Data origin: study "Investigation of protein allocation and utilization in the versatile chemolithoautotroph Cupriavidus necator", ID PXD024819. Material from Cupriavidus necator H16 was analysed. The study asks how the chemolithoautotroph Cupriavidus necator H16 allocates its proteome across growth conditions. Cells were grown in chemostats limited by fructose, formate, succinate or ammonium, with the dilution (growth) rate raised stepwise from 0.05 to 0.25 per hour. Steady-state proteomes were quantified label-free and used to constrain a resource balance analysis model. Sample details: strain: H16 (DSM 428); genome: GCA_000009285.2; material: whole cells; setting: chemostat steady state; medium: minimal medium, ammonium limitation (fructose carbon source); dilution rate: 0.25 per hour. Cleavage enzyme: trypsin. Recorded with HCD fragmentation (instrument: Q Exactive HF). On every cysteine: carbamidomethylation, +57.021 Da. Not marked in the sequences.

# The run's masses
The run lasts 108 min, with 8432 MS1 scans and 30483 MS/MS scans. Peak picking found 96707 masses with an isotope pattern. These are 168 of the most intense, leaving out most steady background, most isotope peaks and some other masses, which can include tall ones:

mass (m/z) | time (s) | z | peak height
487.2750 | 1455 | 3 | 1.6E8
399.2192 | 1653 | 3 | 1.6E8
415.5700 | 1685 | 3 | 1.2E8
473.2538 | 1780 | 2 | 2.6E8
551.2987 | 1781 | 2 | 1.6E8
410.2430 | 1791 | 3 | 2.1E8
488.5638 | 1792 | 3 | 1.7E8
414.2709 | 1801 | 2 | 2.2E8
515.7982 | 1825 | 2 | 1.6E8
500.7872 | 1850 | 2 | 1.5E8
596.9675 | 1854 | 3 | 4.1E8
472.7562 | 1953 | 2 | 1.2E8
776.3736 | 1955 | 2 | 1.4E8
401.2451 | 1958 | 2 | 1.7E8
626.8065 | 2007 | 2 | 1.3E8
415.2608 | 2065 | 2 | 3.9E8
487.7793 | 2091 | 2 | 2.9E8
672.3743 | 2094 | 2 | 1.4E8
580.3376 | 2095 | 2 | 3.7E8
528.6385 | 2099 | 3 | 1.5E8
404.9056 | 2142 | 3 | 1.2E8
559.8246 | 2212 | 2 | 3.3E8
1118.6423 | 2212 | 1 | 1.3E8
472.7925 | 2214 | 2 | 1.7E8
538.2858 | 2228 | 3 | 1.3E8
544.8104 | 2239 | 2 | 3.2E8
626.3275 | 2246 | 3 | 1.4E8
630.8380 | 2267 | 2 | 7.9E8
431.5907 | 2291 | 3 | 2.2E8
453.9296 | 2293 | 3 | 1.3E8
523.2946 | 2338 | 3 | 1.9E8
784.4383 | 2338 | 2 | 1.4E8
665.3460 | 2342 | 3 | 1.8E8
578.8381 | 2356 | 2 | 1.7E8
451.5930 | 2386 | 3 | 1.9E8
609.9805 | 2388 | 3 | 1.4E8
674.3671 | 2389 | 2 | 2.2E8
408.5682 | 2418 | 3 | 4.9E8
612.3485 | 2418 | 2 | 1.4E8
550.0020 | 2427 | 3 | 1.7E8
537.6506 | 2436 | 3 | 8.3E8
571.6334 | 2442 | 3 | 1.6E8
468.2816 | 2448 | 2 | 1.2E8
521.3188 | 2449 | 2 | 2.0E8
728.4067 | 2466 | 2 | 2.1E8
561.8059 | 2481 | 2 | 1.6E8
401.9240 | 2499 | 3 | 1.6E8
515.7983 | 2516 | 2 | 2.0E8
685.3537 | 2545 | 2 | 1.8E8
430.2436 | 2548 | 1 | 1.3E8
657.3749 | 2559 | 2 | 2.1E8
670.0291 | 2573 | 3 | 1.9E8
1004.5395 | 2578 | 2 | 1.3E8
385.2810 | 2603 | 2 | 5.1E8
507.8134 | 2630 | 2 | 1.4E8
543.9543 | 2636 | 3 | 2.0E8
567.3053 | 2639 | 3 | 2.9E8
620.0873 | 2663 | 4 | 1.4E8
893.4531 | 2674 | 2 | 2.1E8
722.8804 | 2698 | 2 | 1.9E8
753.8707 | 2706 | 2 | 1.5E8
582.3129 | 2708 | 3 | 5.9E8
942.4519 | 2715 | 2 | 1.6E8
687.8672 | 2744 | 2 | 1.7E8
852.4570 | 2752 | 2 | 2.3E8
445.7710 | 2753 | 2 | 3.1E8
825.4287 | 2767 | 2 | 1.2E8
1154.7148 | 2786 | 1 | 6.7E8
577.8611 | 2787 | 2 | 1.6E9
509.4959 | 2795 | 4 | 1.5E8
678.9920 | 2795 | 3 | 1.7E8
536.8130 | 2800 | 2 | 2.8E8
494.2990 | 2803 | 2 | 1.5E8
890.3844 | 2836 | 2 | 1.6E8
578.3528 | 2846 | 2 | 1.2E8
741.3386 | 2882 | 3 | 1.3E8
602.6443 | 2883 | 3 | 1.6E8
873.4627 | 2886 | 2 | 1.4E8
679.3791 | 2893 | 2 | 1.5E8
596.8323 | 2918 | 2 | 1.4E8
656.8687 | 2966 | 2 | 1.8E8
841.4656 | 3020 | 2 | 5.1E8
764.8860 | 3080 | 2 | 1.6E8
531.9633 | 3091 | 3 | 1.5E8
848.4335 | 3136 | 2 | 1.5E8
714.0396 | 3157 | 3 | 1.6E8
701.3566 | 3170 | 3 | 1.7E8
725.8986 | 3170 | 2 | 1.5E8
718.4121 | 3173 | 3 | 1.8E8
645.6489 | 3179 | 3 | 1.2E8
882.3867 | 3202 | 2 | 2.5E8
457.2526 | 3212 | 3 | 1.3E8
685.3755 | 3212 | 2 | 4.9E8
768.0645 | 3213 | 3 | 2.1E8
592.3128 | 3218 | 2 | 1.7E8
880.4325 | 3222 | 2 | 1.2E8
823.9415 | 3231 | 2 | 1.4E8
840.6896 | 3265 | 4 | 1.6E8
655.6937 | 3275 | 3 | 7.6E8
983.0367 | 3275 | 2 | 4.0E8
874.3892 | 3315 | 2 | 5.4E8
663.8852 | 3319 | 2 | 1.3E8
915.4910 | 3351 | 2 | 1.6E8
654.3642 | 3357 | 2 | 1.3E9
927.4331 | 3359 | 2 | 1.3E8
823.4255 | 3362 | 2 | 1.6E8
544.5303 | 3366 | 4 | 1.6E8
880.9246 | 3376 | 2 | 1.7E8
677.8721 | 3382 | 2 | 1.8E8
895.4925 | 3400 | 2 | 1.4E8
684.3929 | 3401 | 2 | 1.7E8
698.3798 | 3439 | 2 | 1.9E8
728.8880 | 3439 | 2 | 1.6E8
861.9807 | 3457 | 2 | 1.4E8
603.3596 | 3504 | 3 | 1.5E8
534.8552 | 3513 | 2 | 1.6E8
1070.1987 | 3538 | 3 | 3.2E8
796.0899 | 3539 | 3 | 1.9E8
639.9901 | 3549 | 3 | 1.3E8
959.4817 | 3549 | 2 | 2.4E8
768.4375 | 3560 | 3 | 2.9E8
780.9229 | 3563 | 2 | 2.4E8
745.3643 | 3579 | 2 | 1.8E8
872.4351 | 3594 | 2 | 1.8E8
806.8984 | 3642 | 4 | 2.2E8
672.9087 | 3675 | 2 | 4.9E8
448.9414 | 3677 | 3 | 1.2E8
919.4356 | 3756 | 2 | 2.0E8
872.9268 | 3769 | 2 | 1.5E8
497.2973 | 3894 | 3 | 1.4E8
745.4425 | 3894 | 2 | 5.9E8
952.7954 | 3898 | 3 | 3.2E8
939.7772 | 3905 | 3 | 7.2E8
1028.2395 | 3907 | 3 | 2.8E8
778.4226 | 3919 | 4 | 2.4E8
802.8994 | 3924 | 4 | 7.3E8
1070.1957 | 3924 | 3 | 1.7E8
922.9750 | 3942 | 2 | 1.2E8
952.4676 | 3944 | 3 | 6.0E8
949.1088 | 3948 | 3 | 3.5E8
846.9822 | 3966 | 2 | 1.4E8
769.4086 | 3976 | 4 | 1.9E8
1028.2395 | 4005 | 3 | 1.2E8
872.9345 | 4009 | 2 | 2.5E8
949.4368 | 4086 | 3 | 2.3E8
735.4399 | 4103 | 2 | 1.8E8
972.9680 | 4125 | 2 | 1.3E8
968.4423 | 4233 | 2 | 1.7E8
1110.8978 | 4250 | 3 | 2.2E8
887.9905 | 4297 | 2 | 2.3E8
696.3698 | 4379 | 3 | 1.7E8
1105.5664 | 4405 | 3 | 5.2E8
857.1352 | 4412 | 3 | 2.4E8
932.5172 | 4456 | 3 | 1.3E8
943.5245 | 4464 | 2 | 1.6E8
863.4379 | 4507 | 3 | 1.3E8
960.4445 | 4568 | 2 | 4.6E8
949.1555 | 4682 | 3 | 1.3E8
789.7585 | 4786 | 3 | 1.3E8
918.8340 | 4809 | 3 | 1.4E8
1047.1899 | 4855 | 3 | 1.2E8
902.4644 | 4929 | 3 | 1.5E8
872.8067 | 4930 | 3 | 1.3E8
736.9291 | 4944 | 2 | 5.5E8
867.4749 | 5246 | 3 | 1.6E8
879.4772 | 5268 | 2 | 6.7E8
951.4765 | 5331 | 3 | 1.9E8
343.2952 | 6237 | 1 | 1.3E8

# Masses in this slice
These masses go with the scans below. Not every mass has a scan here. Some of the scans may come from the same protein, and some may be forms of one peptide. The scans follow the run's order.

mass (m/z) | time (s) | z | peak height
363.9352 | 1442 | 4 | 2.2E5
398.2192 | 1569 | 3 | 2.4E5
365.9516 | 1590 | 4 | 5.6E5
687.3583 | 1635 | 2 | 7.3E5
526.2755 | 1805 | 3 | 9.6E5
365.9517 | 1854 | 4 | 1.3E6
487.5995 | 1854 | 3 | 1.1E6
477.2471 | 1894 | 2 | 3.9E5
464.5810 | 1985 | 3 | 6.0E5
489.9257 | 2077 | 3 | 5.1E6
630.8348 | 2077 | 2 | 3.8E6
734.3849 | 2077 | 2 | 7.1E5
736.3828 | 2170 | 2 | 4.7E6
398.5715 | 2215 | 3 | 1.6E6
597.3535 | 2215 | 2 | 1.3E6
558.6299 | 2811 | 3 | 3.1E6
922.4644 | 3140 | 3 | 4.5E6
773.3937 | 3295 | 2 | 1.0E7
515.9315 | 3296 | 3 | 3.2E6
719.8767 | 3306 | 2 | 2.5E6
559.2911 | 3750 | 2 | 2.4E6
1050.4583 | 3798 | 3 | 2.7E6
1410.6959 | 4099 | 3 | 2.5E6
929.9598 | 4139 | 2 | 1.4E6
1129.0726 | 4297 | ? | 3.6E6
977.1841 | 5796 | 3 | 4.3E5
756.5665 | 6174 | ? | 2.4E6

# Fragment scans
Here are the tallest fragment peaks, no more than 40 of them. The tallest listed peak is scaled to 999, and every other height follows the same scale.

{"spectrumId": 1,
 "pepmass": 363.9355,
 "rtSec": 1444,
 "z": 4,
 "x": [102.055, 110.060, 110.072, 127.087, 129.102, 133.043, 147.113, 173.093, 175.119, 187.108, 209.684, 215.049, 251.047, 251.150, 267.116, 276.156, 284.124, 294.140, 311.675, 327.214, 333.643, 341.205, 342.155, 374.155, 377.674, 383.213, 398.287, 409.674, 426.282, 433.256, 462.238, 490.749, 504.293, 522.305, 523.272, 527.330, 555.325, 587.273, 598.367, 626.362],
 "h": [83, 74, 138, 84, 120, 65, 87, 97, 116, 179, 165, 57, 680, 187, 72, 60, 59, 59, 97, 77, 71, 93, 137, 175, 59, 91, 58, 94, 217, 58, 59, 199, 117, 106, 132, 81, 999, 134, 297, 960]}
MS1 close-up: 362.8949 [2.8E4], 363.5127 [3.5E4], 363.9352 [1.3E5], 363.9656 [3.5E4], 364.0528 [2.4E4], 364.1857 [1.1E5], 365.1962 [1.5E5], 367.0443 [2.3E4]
Ranked matches:
- LHISALACGM(+15.99)AHR	low, 50%
- LHLSALACGM(+15.99)AHR	low, 50%
Mass alone cannot separate the I and L versions.
From: Acyl-CoA dehydrogenase (H16_B2555, Q0JY37)
Fragment assignments (best match): 175.12 (y1), 383.21 (y3), 587.27 (y5), 294.14 (y5(2+)), 374.16 (y6(2+)), 409.67 (y7(2+)), 251.15 (b2), 522.31 (b5), 462.24 (b9(2+)), 523.27 (y5-CH4SO), 342.16 (y6-CH4SO(2+)), 377.67 (y7-CH4SO(2+)), 433.26 (b4-H2O), 504.29 (b5-H2O), 110.07 (imm H), 133.04 (imm C(cam))

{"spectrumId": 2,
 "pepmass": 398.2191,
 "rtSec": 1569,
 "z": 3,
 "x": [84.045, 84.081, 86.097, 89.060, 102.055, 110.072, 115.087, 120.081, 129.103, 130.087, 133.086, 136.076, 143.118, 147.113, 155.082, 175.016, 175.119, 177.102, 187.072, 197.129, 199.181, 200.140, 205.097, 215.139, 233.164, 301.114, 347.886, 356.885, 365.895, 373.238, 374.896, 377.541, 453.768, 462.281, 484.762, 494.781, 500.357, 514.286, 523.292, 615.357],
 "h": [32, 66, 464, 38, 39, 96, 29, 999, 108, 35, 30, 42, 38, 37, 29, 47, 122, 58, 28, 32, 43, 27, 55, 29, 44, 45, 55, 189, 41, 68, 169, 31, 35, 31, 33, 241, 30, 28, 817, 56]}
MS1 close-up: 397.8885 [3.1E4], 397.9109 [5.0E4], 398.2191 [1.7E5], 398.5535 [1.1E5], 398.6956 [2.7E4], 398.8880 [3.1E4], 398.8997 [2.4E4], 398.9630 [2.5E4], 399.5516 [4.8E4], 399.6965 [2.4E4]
Ranked matches:
- FGGGEITISRR	high, 90%
From: Uncharacterized protein (E6A55_29470, A0AAE5ZJM4)
Fragment assignments: 175.12 (y1), 373.24 (y6(2+)), 494.78 (y9(2+)), 523.29 (y10(2+)), 205.10 (b2), 615.36 (y5-NH3), 514.29 (y10-H2O(2+)), 177.10 (a2), 187.07 (int GE), 197.13 (int IT-H2O), 215.14 (int IT), 301.11 (int GGGE), 84.05 (imm E-H2O), 86.10 (imm L/I), 102.06 (imm E), 120.08 (imm F)

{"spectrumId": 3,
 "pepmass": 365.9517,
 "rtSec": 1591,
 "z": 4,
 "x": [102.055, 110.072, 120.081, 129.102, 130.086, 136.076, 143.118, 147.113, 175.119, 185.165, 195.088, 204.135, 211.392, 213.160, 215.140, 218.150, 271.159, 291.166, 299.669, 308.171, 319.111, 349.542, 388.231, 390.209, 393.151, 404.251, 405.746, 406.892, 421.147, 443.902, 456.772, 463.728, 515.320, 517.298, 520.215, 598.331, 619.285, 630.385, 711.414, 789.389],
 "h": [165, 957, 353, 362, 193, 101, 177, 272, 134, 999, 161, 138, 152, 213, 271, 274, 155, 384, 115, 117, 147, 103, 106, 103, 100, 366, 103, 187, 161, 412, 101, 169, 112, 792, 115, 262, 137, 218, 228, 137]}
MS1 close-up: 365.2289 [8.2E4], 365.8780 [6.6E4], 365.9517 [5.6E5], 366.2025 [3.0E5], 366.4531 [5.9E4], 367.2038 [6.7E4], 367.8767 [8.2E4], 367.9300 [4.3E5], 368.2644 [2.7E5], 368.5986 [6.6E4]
Ranked matches:
- LEN(+0.98)GHVVLGHISGK	high, 90%
From: Translation initiation factor IF-1 2 (infA2, Q0K640)
Fragment assignments: 147.11 (y1), 204.14 (y2), 291.17 (y3), 404.25 (y4), 271.16 (y5(2+)), 598.33 (y6), 299.67 (y6(2+)), 711.41 (y7), 405.75 (y8(2+)), 349.54 (y10(3+)), 406.89 (y12(3+)), 129.10 (y1-H2O), 130.09 (y1-NH3), 215.14 (a2), 308.17 (int LGH), 102.06 (imm E), 110.07 (imm H)

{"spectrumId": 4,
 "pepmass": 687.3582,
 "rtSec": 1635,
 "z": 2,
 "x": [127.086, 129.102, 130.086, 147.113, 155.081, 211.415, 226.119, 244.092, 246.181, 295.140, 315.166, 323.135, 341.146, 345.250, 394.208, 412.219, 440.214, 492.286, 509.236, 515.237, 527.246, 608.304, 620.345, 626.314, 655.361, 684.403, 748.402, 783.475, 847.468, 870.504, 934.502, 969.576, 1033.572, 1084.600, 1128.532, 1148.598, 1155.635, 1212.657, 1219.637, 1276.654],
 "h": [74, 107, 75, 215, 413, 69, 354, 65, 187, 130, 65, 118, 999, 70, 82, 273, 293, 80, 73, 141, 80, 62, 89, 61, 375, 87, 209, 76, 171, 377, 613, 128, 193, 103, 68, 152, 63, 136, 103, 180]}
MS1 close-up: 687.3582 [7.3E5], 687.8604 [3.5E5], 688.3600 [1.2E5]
Ranked matches:
- PGADVSVQQM(+15.99)VVK	very high, 99%
From: sn-glycerol-3-phosphate-binding periplasmic protein UgpB (ugpB, Q0K995)
Fragment assignments: 147.11 (y1), 246.18 (y2), 345.25 (y3), 492.29 (y4), 620.35 (y5), 748.40 (y6), 847.47 (y7), 934.50 (y8), 1033.57 (y9), 1148.60 (y10), 1219.64 (y11), 1276.65 (y12), 155.08 (b2), 226.12 (b3), 341.15 (b4), 440.21 (b5), 527.25 (b6), 626.31 (b7), 1128.53 (b11), 129.10 (y1-H2O), 130.09 (y1-NH3), 684.40 (y6-CH4SO), 783.48 (y7-CH4SO), 870.50 (y8-CH4SO), 969.58 (y9-CH4SO), 1084.60 (y10-CH4SO), 1155.64 (y11-CH4SO), 1212.66 (y12-CH4SO), 323.14 (b4-H2O), 509.24 (b6-H2O), 608.30 (b7-H2O), 127.09 (a2), 412.22 (a5), 655.36 (prec-CH4SO(2+)), 244.09 (int GAD), 315.17 (int SVQ)

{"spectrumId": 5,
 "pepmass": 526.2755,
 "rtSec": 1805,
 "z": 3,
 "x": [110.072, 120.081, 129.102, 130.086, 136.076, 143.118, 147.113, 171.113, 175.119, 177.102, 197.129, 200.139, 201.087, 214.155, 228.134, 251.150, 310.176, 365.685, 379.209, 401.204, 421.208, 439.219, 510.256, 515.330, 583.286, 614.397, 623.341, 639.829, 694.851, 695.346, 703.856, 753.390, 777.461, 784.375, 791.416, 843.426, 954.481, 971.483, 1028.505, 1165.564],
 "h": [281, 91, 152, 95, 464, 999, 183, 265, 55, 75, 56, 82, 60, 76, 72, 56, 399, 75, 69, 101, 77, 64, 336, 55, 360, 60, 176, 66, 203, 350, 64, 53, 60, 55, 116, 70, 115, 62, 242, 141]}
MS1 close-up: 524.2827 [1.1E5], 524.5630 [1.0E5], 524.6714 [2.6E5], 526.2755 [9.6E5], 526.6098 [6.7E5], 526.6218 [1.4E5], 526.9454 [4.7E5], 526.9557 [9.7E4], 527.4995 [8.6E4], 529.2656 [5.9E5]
Ranked matches:
- AVQIHGGAGYIAEYK	very high, 99%
From: Acyl-CoA dehydrogenase (H16_B2555, Q0JY37)
Fragment assignments: 147.11 (y1), 310.18 (y2), 439.22 (y3), 510.26 (y4), 623.34 (y5), 843.43 (y7), 971.48 (y9), 1028.51 (y10), 1165.56 (y11), 583.29 (y11(2+)), 639.83 (y12(2+)), 703.86 (y13(2+)), 753.39 (y14(2+)), 171.11 (b2), 791.42 (b9), 954.48 (b10), 129.10 (y1-H2O), 130.09 (y1-NH3), 421.21 (y3-H2O), 694.85 (y13-H2O(2+)), 695.35 (y13-NH3(2+)), 143.12 (a2), 200.14 (int VQ-CO), 201.09 (int AE), 228.13 (int VQ), 251.15 (int IH), 379.21 (int QIH), 110.07 (imm H), 136.08 (imm Y)

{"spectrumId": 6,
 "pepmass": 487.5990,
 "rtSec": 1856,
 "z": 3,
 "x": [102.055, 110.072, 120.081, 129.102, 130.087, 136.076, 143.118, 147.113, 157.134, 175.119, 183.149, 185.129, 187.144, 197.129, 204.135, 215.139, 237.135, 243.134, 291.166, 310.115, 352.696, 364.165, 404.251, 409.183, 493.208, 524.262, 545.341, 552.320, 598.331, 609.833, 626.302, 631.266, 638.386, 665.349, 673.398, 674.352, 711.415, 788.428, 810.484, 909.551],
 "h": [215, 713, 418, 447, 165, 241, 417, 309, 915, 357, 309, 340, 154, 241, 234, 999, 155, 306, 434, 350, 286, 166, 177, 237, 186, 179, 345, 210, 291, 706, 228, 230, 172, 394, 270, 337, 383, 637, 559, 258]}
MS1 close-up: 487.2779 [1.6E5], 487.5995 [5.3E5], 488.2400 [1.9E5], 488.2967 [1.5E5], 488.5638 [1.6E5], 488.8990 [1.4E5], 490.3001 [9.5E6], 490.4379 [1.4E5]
The same neutral mass as scan 3, in a different charge state, but 4 min later. Shared peaks include scan 3's y1, y2, y3, y4, y6 and y7.
Ranked matches:
- LEN(+0.98)GHVVLGHISGK	very high, 99%
From: Translation initiation factor IF-1 2 (infA2, Q0K640)
Fragment assignments: 147.11 (y1), 204.14 (y2), 291.17 (y3), 404.25 (y4), 598.33 (y6), 711.42 (y7), 810.48 (y8), 909.55 (y9), 552.32 (y11(2+)), 609.83 (y12(2+)), 674.35 (y13(2+)), 243.13 (b2), 129.10 (y1-H2O), 130.09 (y1-NH3), 665.35 (y13-H2O(2+)), 215.14 (a2), 237.14 (int HV), 310.12 (int N(+0.98)GH), 409.18 (int N(+0.98)GHV), 102.06 (imm E), 110.07 (imm H)

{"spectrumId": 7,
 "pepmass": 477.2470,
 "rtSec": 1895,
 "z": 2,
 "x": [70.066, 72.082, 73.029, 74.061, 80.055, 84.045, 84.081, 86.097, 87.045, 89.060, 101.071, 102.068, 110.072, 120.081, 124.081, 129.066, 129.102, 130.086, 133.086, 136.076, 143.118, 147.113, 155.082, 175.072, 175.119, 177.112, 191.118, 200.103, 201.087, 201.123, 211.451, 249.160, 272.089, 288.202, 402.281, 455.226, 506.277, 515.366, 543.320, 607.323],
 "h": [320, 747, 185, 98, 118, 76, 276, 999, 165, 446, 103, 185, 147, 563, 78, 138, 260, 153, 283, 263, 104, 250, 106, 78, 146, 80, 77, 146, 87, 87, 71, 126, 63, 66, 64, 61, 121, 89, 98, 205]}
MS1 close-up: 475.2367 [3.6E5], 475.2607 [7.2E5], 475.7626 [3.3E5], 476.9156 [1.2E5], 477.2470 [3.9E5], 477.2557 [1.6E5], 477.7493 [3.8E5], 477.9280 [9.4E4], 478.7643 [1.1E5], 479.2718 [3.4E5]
Ranked matches:
- AGAFTLM(+15.99)AR	very high, 99%
From: Acyl-CoA dehydrogenase (H16_B2555, Q0JY37)
Fragment assignments: 175.12 (y1), 506.28 (y4), 607.32 (y5), 129.07 (b2), 200.10 (b3), 101.07 (a2), 74.06 (imm T), 86.10 (imm L/I), 120.08 (imm F)

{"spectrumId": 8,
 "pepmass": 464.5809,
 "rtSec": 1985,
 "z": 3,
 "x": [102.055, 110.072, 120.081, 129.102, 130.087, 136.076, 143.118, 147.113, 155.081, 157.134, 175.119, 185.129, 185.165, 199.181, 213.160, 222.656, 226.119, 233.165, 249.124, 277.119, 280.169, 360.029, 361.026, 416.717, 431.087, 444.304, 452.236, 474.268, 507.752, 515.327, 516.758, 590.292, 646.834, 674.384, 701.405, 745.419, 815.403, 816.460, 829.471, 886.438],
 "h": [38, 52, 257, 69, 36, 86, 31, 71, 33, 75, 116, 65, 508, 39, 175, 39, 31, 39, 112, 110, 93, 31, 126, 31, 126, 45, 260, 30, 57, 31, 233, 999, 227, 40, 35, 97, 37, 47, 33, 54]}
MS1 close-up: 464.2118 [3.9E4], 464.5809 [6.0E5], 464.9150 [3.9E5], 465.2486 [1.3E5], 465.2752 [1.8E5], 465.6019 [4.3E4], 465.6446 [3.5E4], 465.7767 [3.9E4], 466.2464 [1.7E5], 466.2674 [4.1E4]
Ranked matches:
- VLFEATGDDRIR	very high, 99%
From: Uncharacterized protein (E6A55_29470, A0AAE5ZJM4)
Fragment assignments: 175.12 (y1), 444.30 (y3), 222.66 (y3(2+)), 280.17 (y4(2+)), 416.72 (y7(2+)), 452.24 (y8(2+)), 516.76 (y9(2+)), 590.29 (y10(2+)), 646.83 (y11(2+)), 213.16 (b2), 886.44 (y8-NH3), 507.75 (y9-H2O(2+)), 185.17 (a2), 249.12 (int FE-CO), 277.12 (int FE), 102.06 (imm E), 120.08 (imm F)

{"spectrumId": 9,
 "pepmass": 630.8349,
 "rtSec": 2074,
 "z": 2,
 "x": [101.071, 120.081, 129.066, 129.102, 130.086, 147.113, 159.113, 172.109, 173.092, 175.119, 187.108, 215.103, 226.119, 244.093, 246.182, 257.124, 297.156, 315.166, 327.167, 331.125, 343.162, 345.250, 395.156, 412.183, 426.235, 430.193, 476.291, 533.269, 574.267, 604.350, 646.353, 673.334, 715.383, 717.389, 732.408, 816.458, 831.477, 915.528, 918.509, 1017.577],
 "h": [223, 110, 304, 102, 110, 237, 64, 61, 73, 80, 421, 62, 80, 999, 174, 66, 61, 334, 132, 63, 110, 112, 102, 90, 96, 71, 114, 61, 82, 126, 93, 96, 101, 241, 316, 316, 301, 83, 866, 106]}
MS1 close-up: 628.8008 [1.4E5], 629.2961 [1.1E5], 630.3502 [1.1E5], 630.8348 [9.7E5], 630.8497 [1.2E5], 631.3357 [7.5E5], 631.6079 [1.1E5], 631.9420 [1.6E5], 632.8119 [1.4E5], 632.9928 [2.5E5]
Against scan 4, the neutral mass is about 113.05 Da lighter. Shared peaks include scan 4's y1, y2 and y3.
Ranked matches:
- GADVSVQQMVVK	very high, 99%
From: sn-glycerol-3-phosphate-binding periplasmic protein UgpB (ugpB, Q0K995)
Fragment assignments: 147.11 (y1), 246.18 (y2), 345.25 (y3), 476.29 (y4), 604.35 (y5), 732.41 (y6), 831.48 (y7), 918.51 (y8), 1017.58 (y9), 129.07 (b2), 244.09 (b3), 343.16 (b4), 430.19 (b5), 129.10 (y1-H2O), 130.09 (y1-NH3), 715.38 (y6-NH3), 412.18 (b5-H2O), 101.07 (a2), 315.17 (a4), 159.11 (int VS-CO), 187.11 (int VS), 215.10 (int DV), 257.12 (int QQ)

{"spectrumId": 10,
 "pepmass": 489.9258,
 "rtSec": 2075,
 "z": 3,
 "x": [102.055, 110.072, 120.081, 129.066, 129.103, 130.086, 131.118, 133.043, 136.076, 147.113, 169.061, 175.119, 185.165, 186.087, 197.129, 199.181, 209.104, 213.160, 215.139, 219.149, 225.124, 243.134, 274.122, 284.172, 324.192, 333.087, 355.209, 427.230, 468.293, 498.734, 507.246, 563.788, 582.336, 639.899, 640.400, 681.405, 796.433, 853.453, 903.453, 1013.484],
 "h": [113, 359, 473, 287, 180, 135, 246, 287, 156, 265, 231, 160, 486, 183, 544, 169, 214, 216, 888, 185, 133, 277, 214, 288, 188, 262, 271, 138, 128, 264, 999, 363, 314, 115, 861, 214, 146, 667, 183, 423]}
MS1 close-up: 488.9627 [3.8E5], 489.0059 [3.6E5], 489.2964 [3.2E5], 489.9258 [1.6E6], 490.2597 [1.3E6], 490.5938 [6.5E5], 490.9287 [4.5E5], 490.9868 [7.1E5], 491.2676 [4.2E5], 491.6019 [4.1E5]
Ranked matches:
- EIVLCGDVNIAHK	very high, 99%
From: Exodeoxyribonuclease III (xth, Q0KF46)
Fragment assignments: 147.11 (y1), 284.17 (y2), 355.21 (y3), 468.29 (y4), 582.34 (y5), 681.41 (y6), 796.43 (y7), 853.45 (y8), 427.23 (y8(2+)), 1013.48 (y9), 507.25 (y9(2+)), 563.79 (y10(2+)), 243.13 (b2), 129.10 (y1-H2O), 130.09 (y1-NH3), 498.73 (y9-NH3(2+)), 225.12 (b2-H2O), 324.19 (b3-H2O), 102.06 (a1), 215.14 (a2), 185.17 (int IV-CO), 209.10 (int AH), 213.16 (int IV), 274.12 (int LC), 333.09 (int CGD), 110.07 (imm H), 133.04 (imm C(cam))

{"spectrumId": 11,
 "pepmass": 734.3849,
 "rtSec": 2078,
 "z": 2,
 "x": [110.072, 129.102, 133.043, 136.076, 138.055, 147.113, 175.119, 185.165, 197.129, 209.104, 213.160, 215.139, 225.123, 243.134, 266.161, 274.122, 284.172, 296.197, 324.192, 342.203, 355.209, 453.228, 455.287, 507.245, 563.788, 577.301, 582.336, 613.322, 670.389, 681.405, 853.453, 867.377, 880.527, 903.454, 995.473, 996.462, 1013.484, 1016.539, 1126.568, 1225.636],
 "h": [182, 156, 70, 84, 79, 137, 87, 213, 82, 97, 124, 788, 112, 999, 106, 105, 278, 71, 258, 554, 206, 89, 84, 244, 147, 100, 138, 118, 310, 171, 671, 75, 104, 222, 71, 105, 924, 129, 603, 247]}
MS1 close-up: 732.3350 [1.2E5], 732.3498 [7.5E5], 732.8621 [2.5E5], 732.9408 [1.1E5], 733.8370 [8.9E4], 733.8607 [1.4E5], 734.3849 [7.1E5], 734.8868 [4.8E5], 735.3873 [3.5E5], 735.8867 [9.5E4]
The same neutral mass as scan 10, at another charge and at about the same time. Shared peaks include scan 10's y2, y3, y5, y6, y8, y9, y9(2+) and y10(2+).
Ranked matches:
- EIVLCGDVNIAHK	very high, 99%
From: Exodeoxyribonuclease III (xth, Q0KF46)
Fragment assignments: 147.11 (y1), 284.17 (y2), 355.21 (y3), 582.34 (y5), 681.41 (y6), 853.45 (y8), 1013.48 (y9), 507.25 (y9(2+)), 1126.57 (y10), 563.79 (y10(2+)), 1225.64 (y11), 613.32 (y11(2+)), 243.13 (b2), 342.20 (b3), 455.29 (b4), 129.10 (y1-H2O), 266.16 (y2-H2O), 995.47 (y9-H2O), 996.46 (y9-NH3), 225.12 (b2-H2O), 324.19 (b3-H2O), 215.14 (a2), 185.17 (int IV-CO), 209.10 (int AH), 213.16 (int IV), 274.12 (int LC), 110.07 (imm H), 133.04 (imm C(cam))

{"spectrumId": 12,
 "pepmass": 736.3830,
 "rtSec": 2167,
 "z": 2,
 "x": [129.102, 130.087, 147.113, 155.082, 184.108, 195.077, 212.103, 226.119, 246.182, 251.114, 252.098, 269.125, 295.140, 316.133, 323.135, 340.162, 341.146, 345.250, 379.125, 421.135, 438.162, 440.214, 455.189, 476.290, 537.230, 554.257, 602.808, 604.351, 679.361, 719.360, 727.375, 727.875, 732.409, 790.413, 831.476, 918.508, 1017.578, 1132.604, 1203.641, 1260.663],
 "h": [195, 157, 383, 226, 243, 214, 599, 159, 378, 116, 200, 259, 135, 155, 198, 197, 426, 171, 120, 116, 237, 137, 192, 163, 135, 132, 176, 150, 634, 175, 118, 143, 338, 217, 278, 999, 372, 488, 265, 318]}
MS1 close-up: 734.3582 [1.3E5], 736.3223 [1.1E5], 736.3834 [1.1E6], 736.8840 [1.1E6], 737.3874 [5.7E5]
Against scan 9, the neutral mass is about 211.10 Da heavier. Recurring here: scan 9's y2, y3, y4, y5, y6, y7, y8 and y9. Moved by the same mass: scan 9's b2 to 340.16 (b4 here), b3 to 455.19 (b5 here), b4 to 554.26 (b6 here).
Ranked matches:
- NPGADVSVQQMVVK	very high, 99%
From: sn-glycerol-3-phosphate-binding periplasmic protein UgpB (ugpB, Q0K995)
Fragment assignments: 147.11 (y1), 246.18 (y2), 345.25 (y3), 476.29 (y4), 604.35 (y5), 732.41 (y6), 831.48 (y7), 918.51 (y8), 1017.58 (y9), 1132.60 (y10), 1203.64 (y11), 1260.66 (y12), 679.36 (y13(2+)), 212.10 (b2), 269.13 (b3), 340.16 (b4), 455.19 (b5), 554.26 (b6), 129.10 (y1-H2O), 130.09 (y1-NH3), 195.08 (b2-NH3), 251.11 (b3-H2O), 252.10 (b3-NH3), 323.14 (b4-NH3), 438.16 (b5-NH3), 537.23 (b6-NH3), 184.11 (a2), 727.38 (prec-H2O(2+)), 727.88 (prec-NH3(2+)), 155.08 (int PG), 226.12 (int PGA), 341.15 (int PGAD), 440.21 (int PGADV)

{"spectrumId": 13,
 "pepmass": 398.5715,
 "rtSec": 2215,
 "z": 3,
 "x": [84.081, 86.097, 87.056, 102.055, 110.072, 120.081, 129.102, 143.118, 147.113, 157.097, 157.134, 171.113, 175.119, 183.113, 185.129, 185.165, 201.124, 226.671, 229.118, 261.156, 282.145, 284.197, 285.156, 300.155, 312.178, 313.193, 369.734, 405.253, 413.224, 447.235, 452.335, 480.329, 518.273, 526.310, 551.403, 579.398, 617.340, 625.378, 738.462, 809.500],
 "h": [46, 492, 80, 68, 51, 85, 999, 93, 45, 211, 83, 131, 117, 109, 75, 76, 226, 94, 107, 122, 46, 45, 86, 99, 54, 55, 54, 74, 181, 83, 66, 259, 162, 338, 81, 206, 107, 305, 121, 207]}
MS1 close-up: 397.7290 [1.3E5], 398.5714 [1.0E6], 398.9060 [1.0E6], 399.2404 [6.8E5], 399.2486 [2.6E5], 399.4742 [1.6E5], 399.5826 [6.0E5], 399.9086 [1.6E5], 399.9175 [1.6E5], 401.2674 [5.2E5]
Ranked matches:
- GVEVALVITHR	very high, 99%
From: Formyl transferase (H16_B1641, Q0K0P8)
Fragment assignments: 175.12 (y1), 312.18 (y2), 413.22 (y3), 526.31 (y4), 625.38 (y5), 313.19 (y5(2+)), 738.46 (y6), 369.73 (y6(2+)), 809.50 (y7), 405.25 (y7(2+)), 157.10 (b2), 129.10 (a2), 143.12 (int VA-CO), 157.13 (int AL-CO), 171.11 (int VA), 185.13 (int AL), 201.12 (int VE-CO), 229.12 (int VE), 282.15 (int EVA-H2O), 284.20 (int VAL), 300.16 (int EVA), 86.10 (imm L/I), 102.06 (imm E), 110.07 (imm H)
Further peaks fit a co-eluting peptide: LRPIVVAWNK/3 at m/z 399.25, with 147.11 (y1), 261.16 (y2), 447.24 (y3), 480.33 (b4), 518.27 (y4), 579.40 (b5), 617.34 (y5)

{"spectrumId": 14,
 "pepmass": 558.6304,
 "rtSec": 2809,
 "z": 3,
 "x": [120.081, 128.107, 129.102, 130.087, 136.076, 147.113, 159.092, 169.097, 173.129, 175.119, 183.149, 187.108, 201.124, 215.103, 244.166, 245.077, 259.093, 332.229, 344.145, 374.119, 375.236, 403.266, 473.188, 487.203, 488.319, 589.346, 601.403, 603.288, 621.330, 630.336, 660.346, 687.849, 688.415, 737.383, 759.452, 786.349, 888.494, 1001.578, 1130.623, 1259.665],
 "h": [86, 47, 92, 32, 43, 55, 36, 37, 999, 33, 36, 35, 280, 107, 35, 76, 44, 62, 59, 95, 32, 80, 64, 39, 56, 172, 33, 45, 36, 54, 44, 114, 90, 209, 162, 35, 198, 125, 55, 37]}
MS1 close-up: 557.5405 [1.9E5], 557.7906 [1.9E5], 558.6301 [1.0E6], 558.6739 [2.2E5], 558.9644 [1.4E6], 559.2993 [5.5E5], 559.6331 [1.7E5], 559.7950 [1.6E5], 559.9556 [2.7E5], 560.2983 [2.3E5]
Ranked matches:
- TVVDEELEAVWAGKK	very high, 99%
From: sn-glycerol-3-phosphate-binding periplasmic protein UgpB (ugpB, Q0K995)
Fragment assignments: 147.11 (y1), 332.23 (y3), 403.27 (y4), 589.35 (y5), 688.42 (y6), 759.45 (y7), 888.49 (y8), 1001.58 (y9), 1130.62 (y10), 1259.67 (y11), 630.34 (y11(2+)), 687.85 (y12(2+)), 737.38 (y13(2+)), 201.12 (b2), 129.10 (y1-H2O), 130.09 (y1-NH3), 621.33 (y11-H2O(2+)), 173.13 (a2), 187.11 (int VD-CO), 215.10 (int VD), 245.08 (int DE), 259.09 (int EE), 344.15 (int VDE), 374.12 (int DEE), 473.19 (int VDEE), 487.20 (int DEEL), 159.09 (imm W)

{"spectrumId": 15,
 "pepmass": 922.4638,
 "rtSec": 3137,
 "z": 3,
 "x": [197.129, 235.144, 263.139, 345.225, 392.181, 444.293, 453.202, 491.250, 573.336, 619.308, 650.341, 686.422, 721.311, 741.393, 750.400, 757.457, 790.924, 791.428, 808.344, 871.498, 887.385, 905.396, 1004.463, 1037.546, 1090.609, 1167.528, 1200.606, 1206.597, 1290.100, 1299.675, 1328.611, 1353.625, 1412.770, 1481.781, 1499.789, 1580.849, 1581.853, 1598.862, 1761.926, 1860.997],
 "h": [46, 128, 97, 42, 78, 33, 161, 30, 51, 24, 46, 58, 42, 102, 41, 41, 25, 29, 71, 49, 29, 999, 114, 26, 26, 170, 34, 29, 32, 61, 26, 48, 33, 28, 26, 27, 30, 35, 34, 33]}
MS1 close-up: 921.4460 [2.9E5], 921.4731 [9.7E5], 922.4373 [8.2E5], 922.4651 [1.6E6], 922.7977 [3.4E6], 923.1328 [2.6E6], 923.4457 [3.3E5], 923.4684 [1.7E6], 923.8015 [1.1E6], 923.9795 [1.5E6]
Ranked matches:
- YVEVQYPHLAVISVYVPSGSSGEER	very high, 99%
From: Exodeoxyribonuclease III (xth, Q0KF46)
Fragment assignments: 721.31 (y7), 808.34 (y8), 905.40 (y9), 453.20 (y9(2+)), 1004.46 (y10), 1167.53 (y11), 1353.63 (y13), 263.14 (b2), 392.18 (b3), 491.25 (b4), 619.31 (b5), 1200.61 (b10), 1299.68 (b11), 650.34 (b11(2+)), 1412.77 (b12), 1499.79 (b13), 750.40 (b13(2+)), 1598.86 (b14), 1761.93 (b15), 1861.00 (b16), 887.39 (y9-H2O), 1481.78 (b13-H2O), 741.39 (b13-H2O(2+)), 1580.85 (b14-H2O), 790.92 (b14-H2O(2+)), 235.14 (a2), 197.13 (int VP), 791.43 (b14-H2O(2+) M+1), 1581.85 (b14-H2O M+1)
Further peaks fit a co-eluting peptide: SVAEDYLGGHGEITEGMM(+15.99)NAIEVGIR/3 at m/z 922.10, with 345.23 (y3), 444.29 (y4), 573.34 (y5), 686.42 (y6), 757.46 (y7), 871.50 (y8), 1206.60 (y11), 1328.61 (b13)

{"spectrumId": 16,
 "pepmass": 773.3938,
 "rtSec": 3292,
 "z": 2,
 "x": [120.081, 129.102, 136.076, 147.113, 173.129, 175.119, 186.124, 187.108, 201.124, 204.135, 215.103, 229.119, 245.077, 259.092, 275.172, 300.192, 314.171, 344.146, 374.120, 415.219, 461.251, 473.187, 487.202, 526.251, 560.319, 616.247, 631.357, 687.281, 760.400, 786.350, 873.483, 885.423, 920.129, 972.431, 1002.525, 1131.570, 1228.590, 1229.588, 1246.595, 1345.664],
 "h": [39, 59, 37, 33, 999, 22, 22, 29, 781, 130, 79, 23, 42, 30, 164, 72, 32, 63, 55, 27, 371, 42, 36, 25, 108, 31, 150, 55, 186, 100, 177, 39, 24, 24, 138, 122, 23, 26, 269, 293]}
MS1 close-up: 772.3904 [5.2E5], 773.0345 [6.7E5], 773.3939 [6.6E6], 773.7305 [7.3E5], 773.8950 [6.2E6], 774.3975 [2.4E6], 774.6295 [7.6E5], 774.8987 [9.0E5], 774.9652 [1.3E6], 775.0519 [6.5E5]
Compared with scan 14, the neutral mass is about 128.10 Da lighter. Recurring here: that scan's b2 and y1. Shifted by that mass: that scan's y3 to 204.14 (y2 here), y4 to 275.17 (y3 here), y5 to 461.25 (y4 here), y6 to 560.32 (y5 here), y7 to 631.36 (y6 here).
Ranked matches:
- TVVDEELEAVWAGK	very high, 99%
From: sn-glycerol-3-phosphate-binding periplasmic protein UgpB (ugpB, Q0K995)
Fragment assignments: 147.11 (y1), 204.14 (y2), 275.17 (y3), 461.25 (y4), 560.32 (y5), 631.36 (y6), 760.40 (y7), 873.48 (y8), 1002.53 (y9), 1131.57 (y10), 1246.60 (y11), 1345.66 (y12), 201.12 (b2), 300.19 (b3), 415.22 (b4), 129.10 (y1-H2O), 186.12 (y2-H2O), 187.11 (y2-NH3), 1228.59 (y11-H2O), 526.25 (b5-H2O), 173.13 (a2), 215.10 (int VD), 245.08 (int DE), 259.09 (int EE), 314.17 (int VVD), 344.15 (int VDE), 374.12 (int DEE), 473.19 (int VDEE), 487.20 (int DEEL), 1229.59 (y11-H2O M+1)

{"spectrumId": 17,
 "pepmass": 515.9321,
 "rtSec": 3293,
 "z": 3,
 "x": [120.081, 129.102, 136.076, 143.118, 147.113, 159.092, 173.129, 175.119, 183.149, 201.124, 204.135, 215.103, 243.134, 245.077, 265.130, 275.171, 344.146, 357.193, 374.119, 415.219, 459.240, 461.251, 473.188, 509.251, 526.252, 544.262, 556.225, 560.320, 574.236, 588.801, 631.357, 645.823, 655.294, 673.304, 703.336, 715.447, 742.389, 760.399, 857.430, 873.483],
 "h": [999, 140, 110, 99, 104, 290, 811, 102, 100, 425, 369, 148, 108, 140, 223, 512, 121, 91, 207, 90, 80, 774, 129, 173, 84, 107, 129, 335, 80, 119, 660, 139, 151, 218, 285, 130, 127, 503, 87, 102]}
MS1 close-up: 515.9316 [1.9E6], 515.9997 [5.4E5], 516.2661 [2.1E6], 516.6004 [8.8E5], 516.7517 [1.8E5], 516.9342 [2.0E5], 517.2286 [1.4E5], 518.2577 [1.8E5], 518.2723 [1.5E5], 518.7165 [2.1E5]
The same neutral mass as scan 16, at another charge and at about the same time. Shared peaks include scan 16's y1, y2, y3, y4, y5, y6, y7 and y8.
Ranked matches:
- TVVDEELEAVWAGK	very high, 99%
From: sn-glycerol-3-phosphate-binding periplasmic protein UgpB (ugpB, Q0K995)
Fragment assignments: 147.11 (y1), 204.14 (y2), 275.17 (y3), 461.25 (y4), 560.32 (y5), 631.36 (y6), 760.40 (y7), 873.48 (y8), 201.12 (b2), 415.22 (b4), 544.26 (b5), 673.30 (b6), 129.10 (y1-H2O), 742.39 (y7-H2O), 526.25 (b5-H2O), 655.29 (b6-H2O), 173.13 (a2), 215.10 (int VD), 243.13 (int EL), 245.08 (int DE), 344.15 (int VDE), 357.19 (int AVW), 374.12 (int DEE), 473.19 (int VDEE), 159.09 (imm W)

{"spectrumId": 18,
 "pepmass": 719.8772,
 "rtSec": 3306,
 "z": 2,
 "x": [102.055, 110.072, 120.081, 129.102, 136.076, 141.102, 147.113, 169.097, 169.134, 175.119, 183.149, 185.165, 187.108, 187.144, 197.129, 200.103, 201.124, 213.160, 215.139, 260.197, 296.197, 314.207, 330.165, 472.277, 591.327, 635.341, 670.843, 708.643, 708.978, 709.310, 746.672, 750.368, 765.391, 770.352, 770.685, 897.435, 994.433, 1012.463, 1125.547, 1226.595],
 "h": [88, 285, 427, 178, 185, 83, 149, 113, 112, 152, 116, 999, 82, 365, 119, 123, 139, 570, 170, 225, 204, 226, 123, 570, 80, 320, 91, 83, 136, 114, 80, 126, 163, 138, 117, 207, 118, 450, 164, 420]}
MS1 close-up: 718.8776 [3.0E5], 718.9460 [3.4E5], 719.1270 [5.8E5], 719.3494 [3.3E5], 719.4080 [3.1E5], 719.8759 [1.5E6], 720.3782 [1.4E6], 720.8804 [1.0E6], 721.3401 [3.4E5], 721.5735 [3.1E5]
Ranked matches:
- IVTLDFDYPDLK	very high, 99%
From: Uncharacterized protein (E6A55_29470, A0AAE5ZJM4)
Fragment assignments: 147.11 (y1), 260.20 (y2), 472.28 (y4), 635.34 (y5), 750.37 (y6), 897.44 (y7), 1012.46 (y8), 1125.55 (y9), 1226.60 (y10), 213.16 (b2), 314.21 (b3), 129.10 (y1-H2O), 296.20 (b3-H2O), 185.17 (a2), 187.14 (int TL-CO), 197.13 (int TL-H2O), 201.12 (int VT), 215.14 (int TL), 330.17 (int TLD), 120.08 (imm F), 136.08 (imm Y)

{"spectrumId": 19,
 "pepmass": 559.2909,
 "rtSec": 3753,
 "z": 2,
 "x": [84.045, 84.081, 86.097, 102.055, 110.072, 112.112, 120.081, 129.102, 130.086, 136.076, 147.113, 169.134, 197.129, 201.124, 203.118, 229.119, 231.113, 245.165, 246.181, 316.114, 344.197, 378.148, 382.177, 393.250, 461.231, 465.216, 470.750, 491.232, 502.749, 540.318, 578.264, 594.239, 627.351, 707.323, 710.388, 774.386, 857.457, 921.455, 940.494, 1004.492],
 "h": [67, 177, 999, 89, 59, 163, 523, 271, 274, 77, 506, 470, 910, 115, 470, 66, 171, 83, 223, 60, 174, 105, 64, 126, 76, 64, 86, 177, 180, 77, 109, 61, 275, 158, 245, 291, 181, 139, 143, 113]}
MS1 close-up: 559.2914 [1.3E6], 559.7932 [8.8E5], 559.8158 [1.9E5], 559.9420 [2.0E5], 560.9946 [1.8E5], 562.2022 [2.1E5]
Ranked matches: no reliable match

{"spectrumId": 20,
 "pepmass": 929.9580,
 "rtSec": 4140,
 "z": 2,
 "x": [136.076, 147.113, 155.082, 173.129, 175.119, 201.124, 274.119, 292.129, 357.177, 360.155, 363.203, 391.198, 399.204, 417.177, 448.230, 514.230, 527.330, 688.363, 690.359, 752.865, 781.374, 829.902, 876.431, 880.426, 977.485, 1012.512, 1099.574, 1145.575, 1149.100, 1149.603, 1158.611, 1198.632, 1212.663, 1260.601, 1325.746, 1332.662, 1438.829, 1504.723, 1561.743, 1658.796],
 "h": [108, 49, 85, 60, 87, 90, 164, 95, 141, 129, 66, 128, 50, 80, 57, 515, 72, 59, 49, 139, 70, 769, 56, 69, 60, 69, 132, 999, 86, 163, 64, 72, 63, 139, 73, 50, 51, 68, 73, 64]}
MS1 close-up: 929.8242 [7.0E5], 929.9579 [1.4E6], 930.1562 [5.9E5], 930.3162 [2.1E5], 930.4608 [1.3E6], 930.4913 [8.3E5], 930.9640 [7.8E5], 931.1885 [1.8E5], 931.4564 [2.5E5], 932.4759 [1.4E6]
Ranked matches:
- VTPGPFDPATWLEWSR	very high, 99%
From: Poly(3-hydroxyalkanoate) polymerase subunit PhaC (phaC, P23608)
Fragment assignments: 175.12 (y1), 448.23 (y3), 690.36 (y5), 876.43 (y6), 977.49 (y7), 1145.58 (y9), 1260.60 (y10), 1504.72 (y12), 752.87 (y12(2+)), 1561.74 (y13), 781.37 (y13(2+)), 1658.80 (y14), 829.90 (y14(2+)), 880.43 (y15(2+)), 201.12 (b2), 173.13 (a2), 155.08 (int PG), 274.12 (int WS), 360.16 (int PFD), 399.20 (int PGPF), 417.18 (int GPFD), 514.23 (int PGPFD)

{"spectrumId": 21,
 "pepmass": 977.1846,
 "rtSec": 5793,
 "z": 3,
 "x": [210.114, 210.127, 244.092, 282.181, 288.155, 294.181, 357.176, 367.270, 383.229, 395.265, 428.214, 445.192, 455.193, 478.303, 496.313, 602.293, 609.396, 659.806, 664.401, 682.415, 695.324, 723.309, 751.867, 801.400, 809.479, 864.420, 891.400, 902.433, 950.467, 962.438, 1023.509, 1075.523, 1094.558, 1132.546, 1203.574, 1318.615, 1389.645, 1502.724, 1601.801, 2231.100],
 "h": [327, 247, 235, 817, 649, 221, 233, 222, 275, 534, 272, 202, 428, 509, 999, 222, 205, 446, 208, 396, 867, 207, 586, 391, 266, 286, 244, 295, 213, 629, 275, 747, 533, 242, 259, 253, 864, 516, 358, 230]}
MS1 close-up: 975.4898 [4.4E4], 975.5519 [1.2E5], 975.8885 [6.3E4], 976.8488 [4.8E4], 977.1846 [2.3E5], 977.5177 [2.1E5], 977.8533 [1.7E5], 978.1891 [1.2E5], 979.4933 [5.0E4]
Ranked matches: none found

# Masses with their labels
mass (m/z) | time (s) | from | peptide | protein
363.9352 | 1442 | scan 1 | LHISALACGM(+15.99)AHR (I or L uncertain) | Acyl-CoA dehydrogenase (Q0JY37)
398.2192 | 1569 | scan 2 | FGGGEITISRR | Uncharacterized protein (A0AAE5ZJM4)
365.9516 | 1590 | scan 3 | LEN(+0.98)GHVVLGHISGK | infA2
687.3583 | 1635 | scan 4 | PGADVSVQQM(+15.99)VVK | ugpB
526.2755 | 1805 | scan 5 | AVQIHGGAGYIAEYK | Acyl-CoA dehydrogenase (Q0JY37)
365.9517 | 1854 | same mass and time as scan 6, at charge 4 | LEN(+0.98)GHVVLGHISGK | infA2
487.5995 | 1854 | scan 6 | LEN(+0.98)GHVVLGHISGK | infA2
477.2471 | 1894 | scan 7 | AGAFTLM(+15.99)AR | Acyl-CoA dehydrogenase (Q0JY37)
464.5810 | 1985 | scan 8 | VLFEATGDDRIR | Uncharacterized protein (A0AAE5ZJM4)
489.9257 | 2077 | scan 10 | EIVLCGDVNIAHK | xth
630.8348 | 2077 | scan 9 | GADVSVQQMVVK | ugpB
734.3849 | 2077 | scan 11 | EIVLCGDVNIAHK | xth
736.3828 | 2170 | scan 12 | NPGADVSVQQMVVK | ugpB
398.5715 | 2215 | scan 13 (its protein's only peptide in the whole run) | GVEVALVITHR | Formyl transferase (Q0K0P8) (rests on one peptide)
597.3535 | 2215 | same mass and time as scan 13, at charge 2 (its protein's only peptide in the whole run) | GVEVALVITHR | Formyl transferase (Q0K0P8) (rests on one peptide)
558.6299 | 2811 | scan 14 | TVVDEELEAVWAGKK | ugpB
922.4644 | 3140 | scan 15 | YVEVQYPHLAVISVYVPSGSSGEER | xth
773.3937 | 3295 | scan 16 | TVVDEELEAVWAGK | ugpB
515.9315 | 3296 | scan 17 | TVVDEELEAVWAGK | ugpB
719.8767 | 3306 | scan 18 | IVTLDFDYPDLK | Uncharacterized protein (A0AAE5ZJM4)
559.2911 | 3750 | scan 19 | unassigned | -
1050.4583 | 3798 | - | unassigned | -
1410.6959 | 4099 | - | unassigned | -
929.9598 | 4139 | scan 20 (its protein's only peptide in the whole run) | VTPGPFDPATWLEWSR | phaC (rests on one peptide)
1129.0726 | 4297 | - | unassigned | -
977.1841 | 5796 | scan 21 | unassigned | -
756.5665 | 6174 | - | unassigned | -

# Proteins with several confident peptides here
- Scans 1, 5 and 7: 3 peptides of Acyl-CoA dehydrogenase (H16_B2555, Q0JY37). These scans cover residues 162-170, 243-255 and 339-353 of its 385 residues.
- Scans 2, 8 and 18: 3 peptides of Uncharacterized protein (E6A55_29470, A0AAE5ZJM4). These scans cover residues 156-166, 235-246 and 344-355 of its 466 residues.
- Scans 4, 9, 12, 14, 16 and 17: 5 peptides of sn-glycerol-3-phosphate-binding periplasmic protein UgpB (ugpB, Q0K995). These scans cover residues 367-380 and 398-412 of its 438 residues.
- Scans 10, 11 and 15: 2 peptides of Exodeoxyribonuclease III (xth, Q0KF46). These scans cover residues 95-119 and 143-155 of its 258 residues.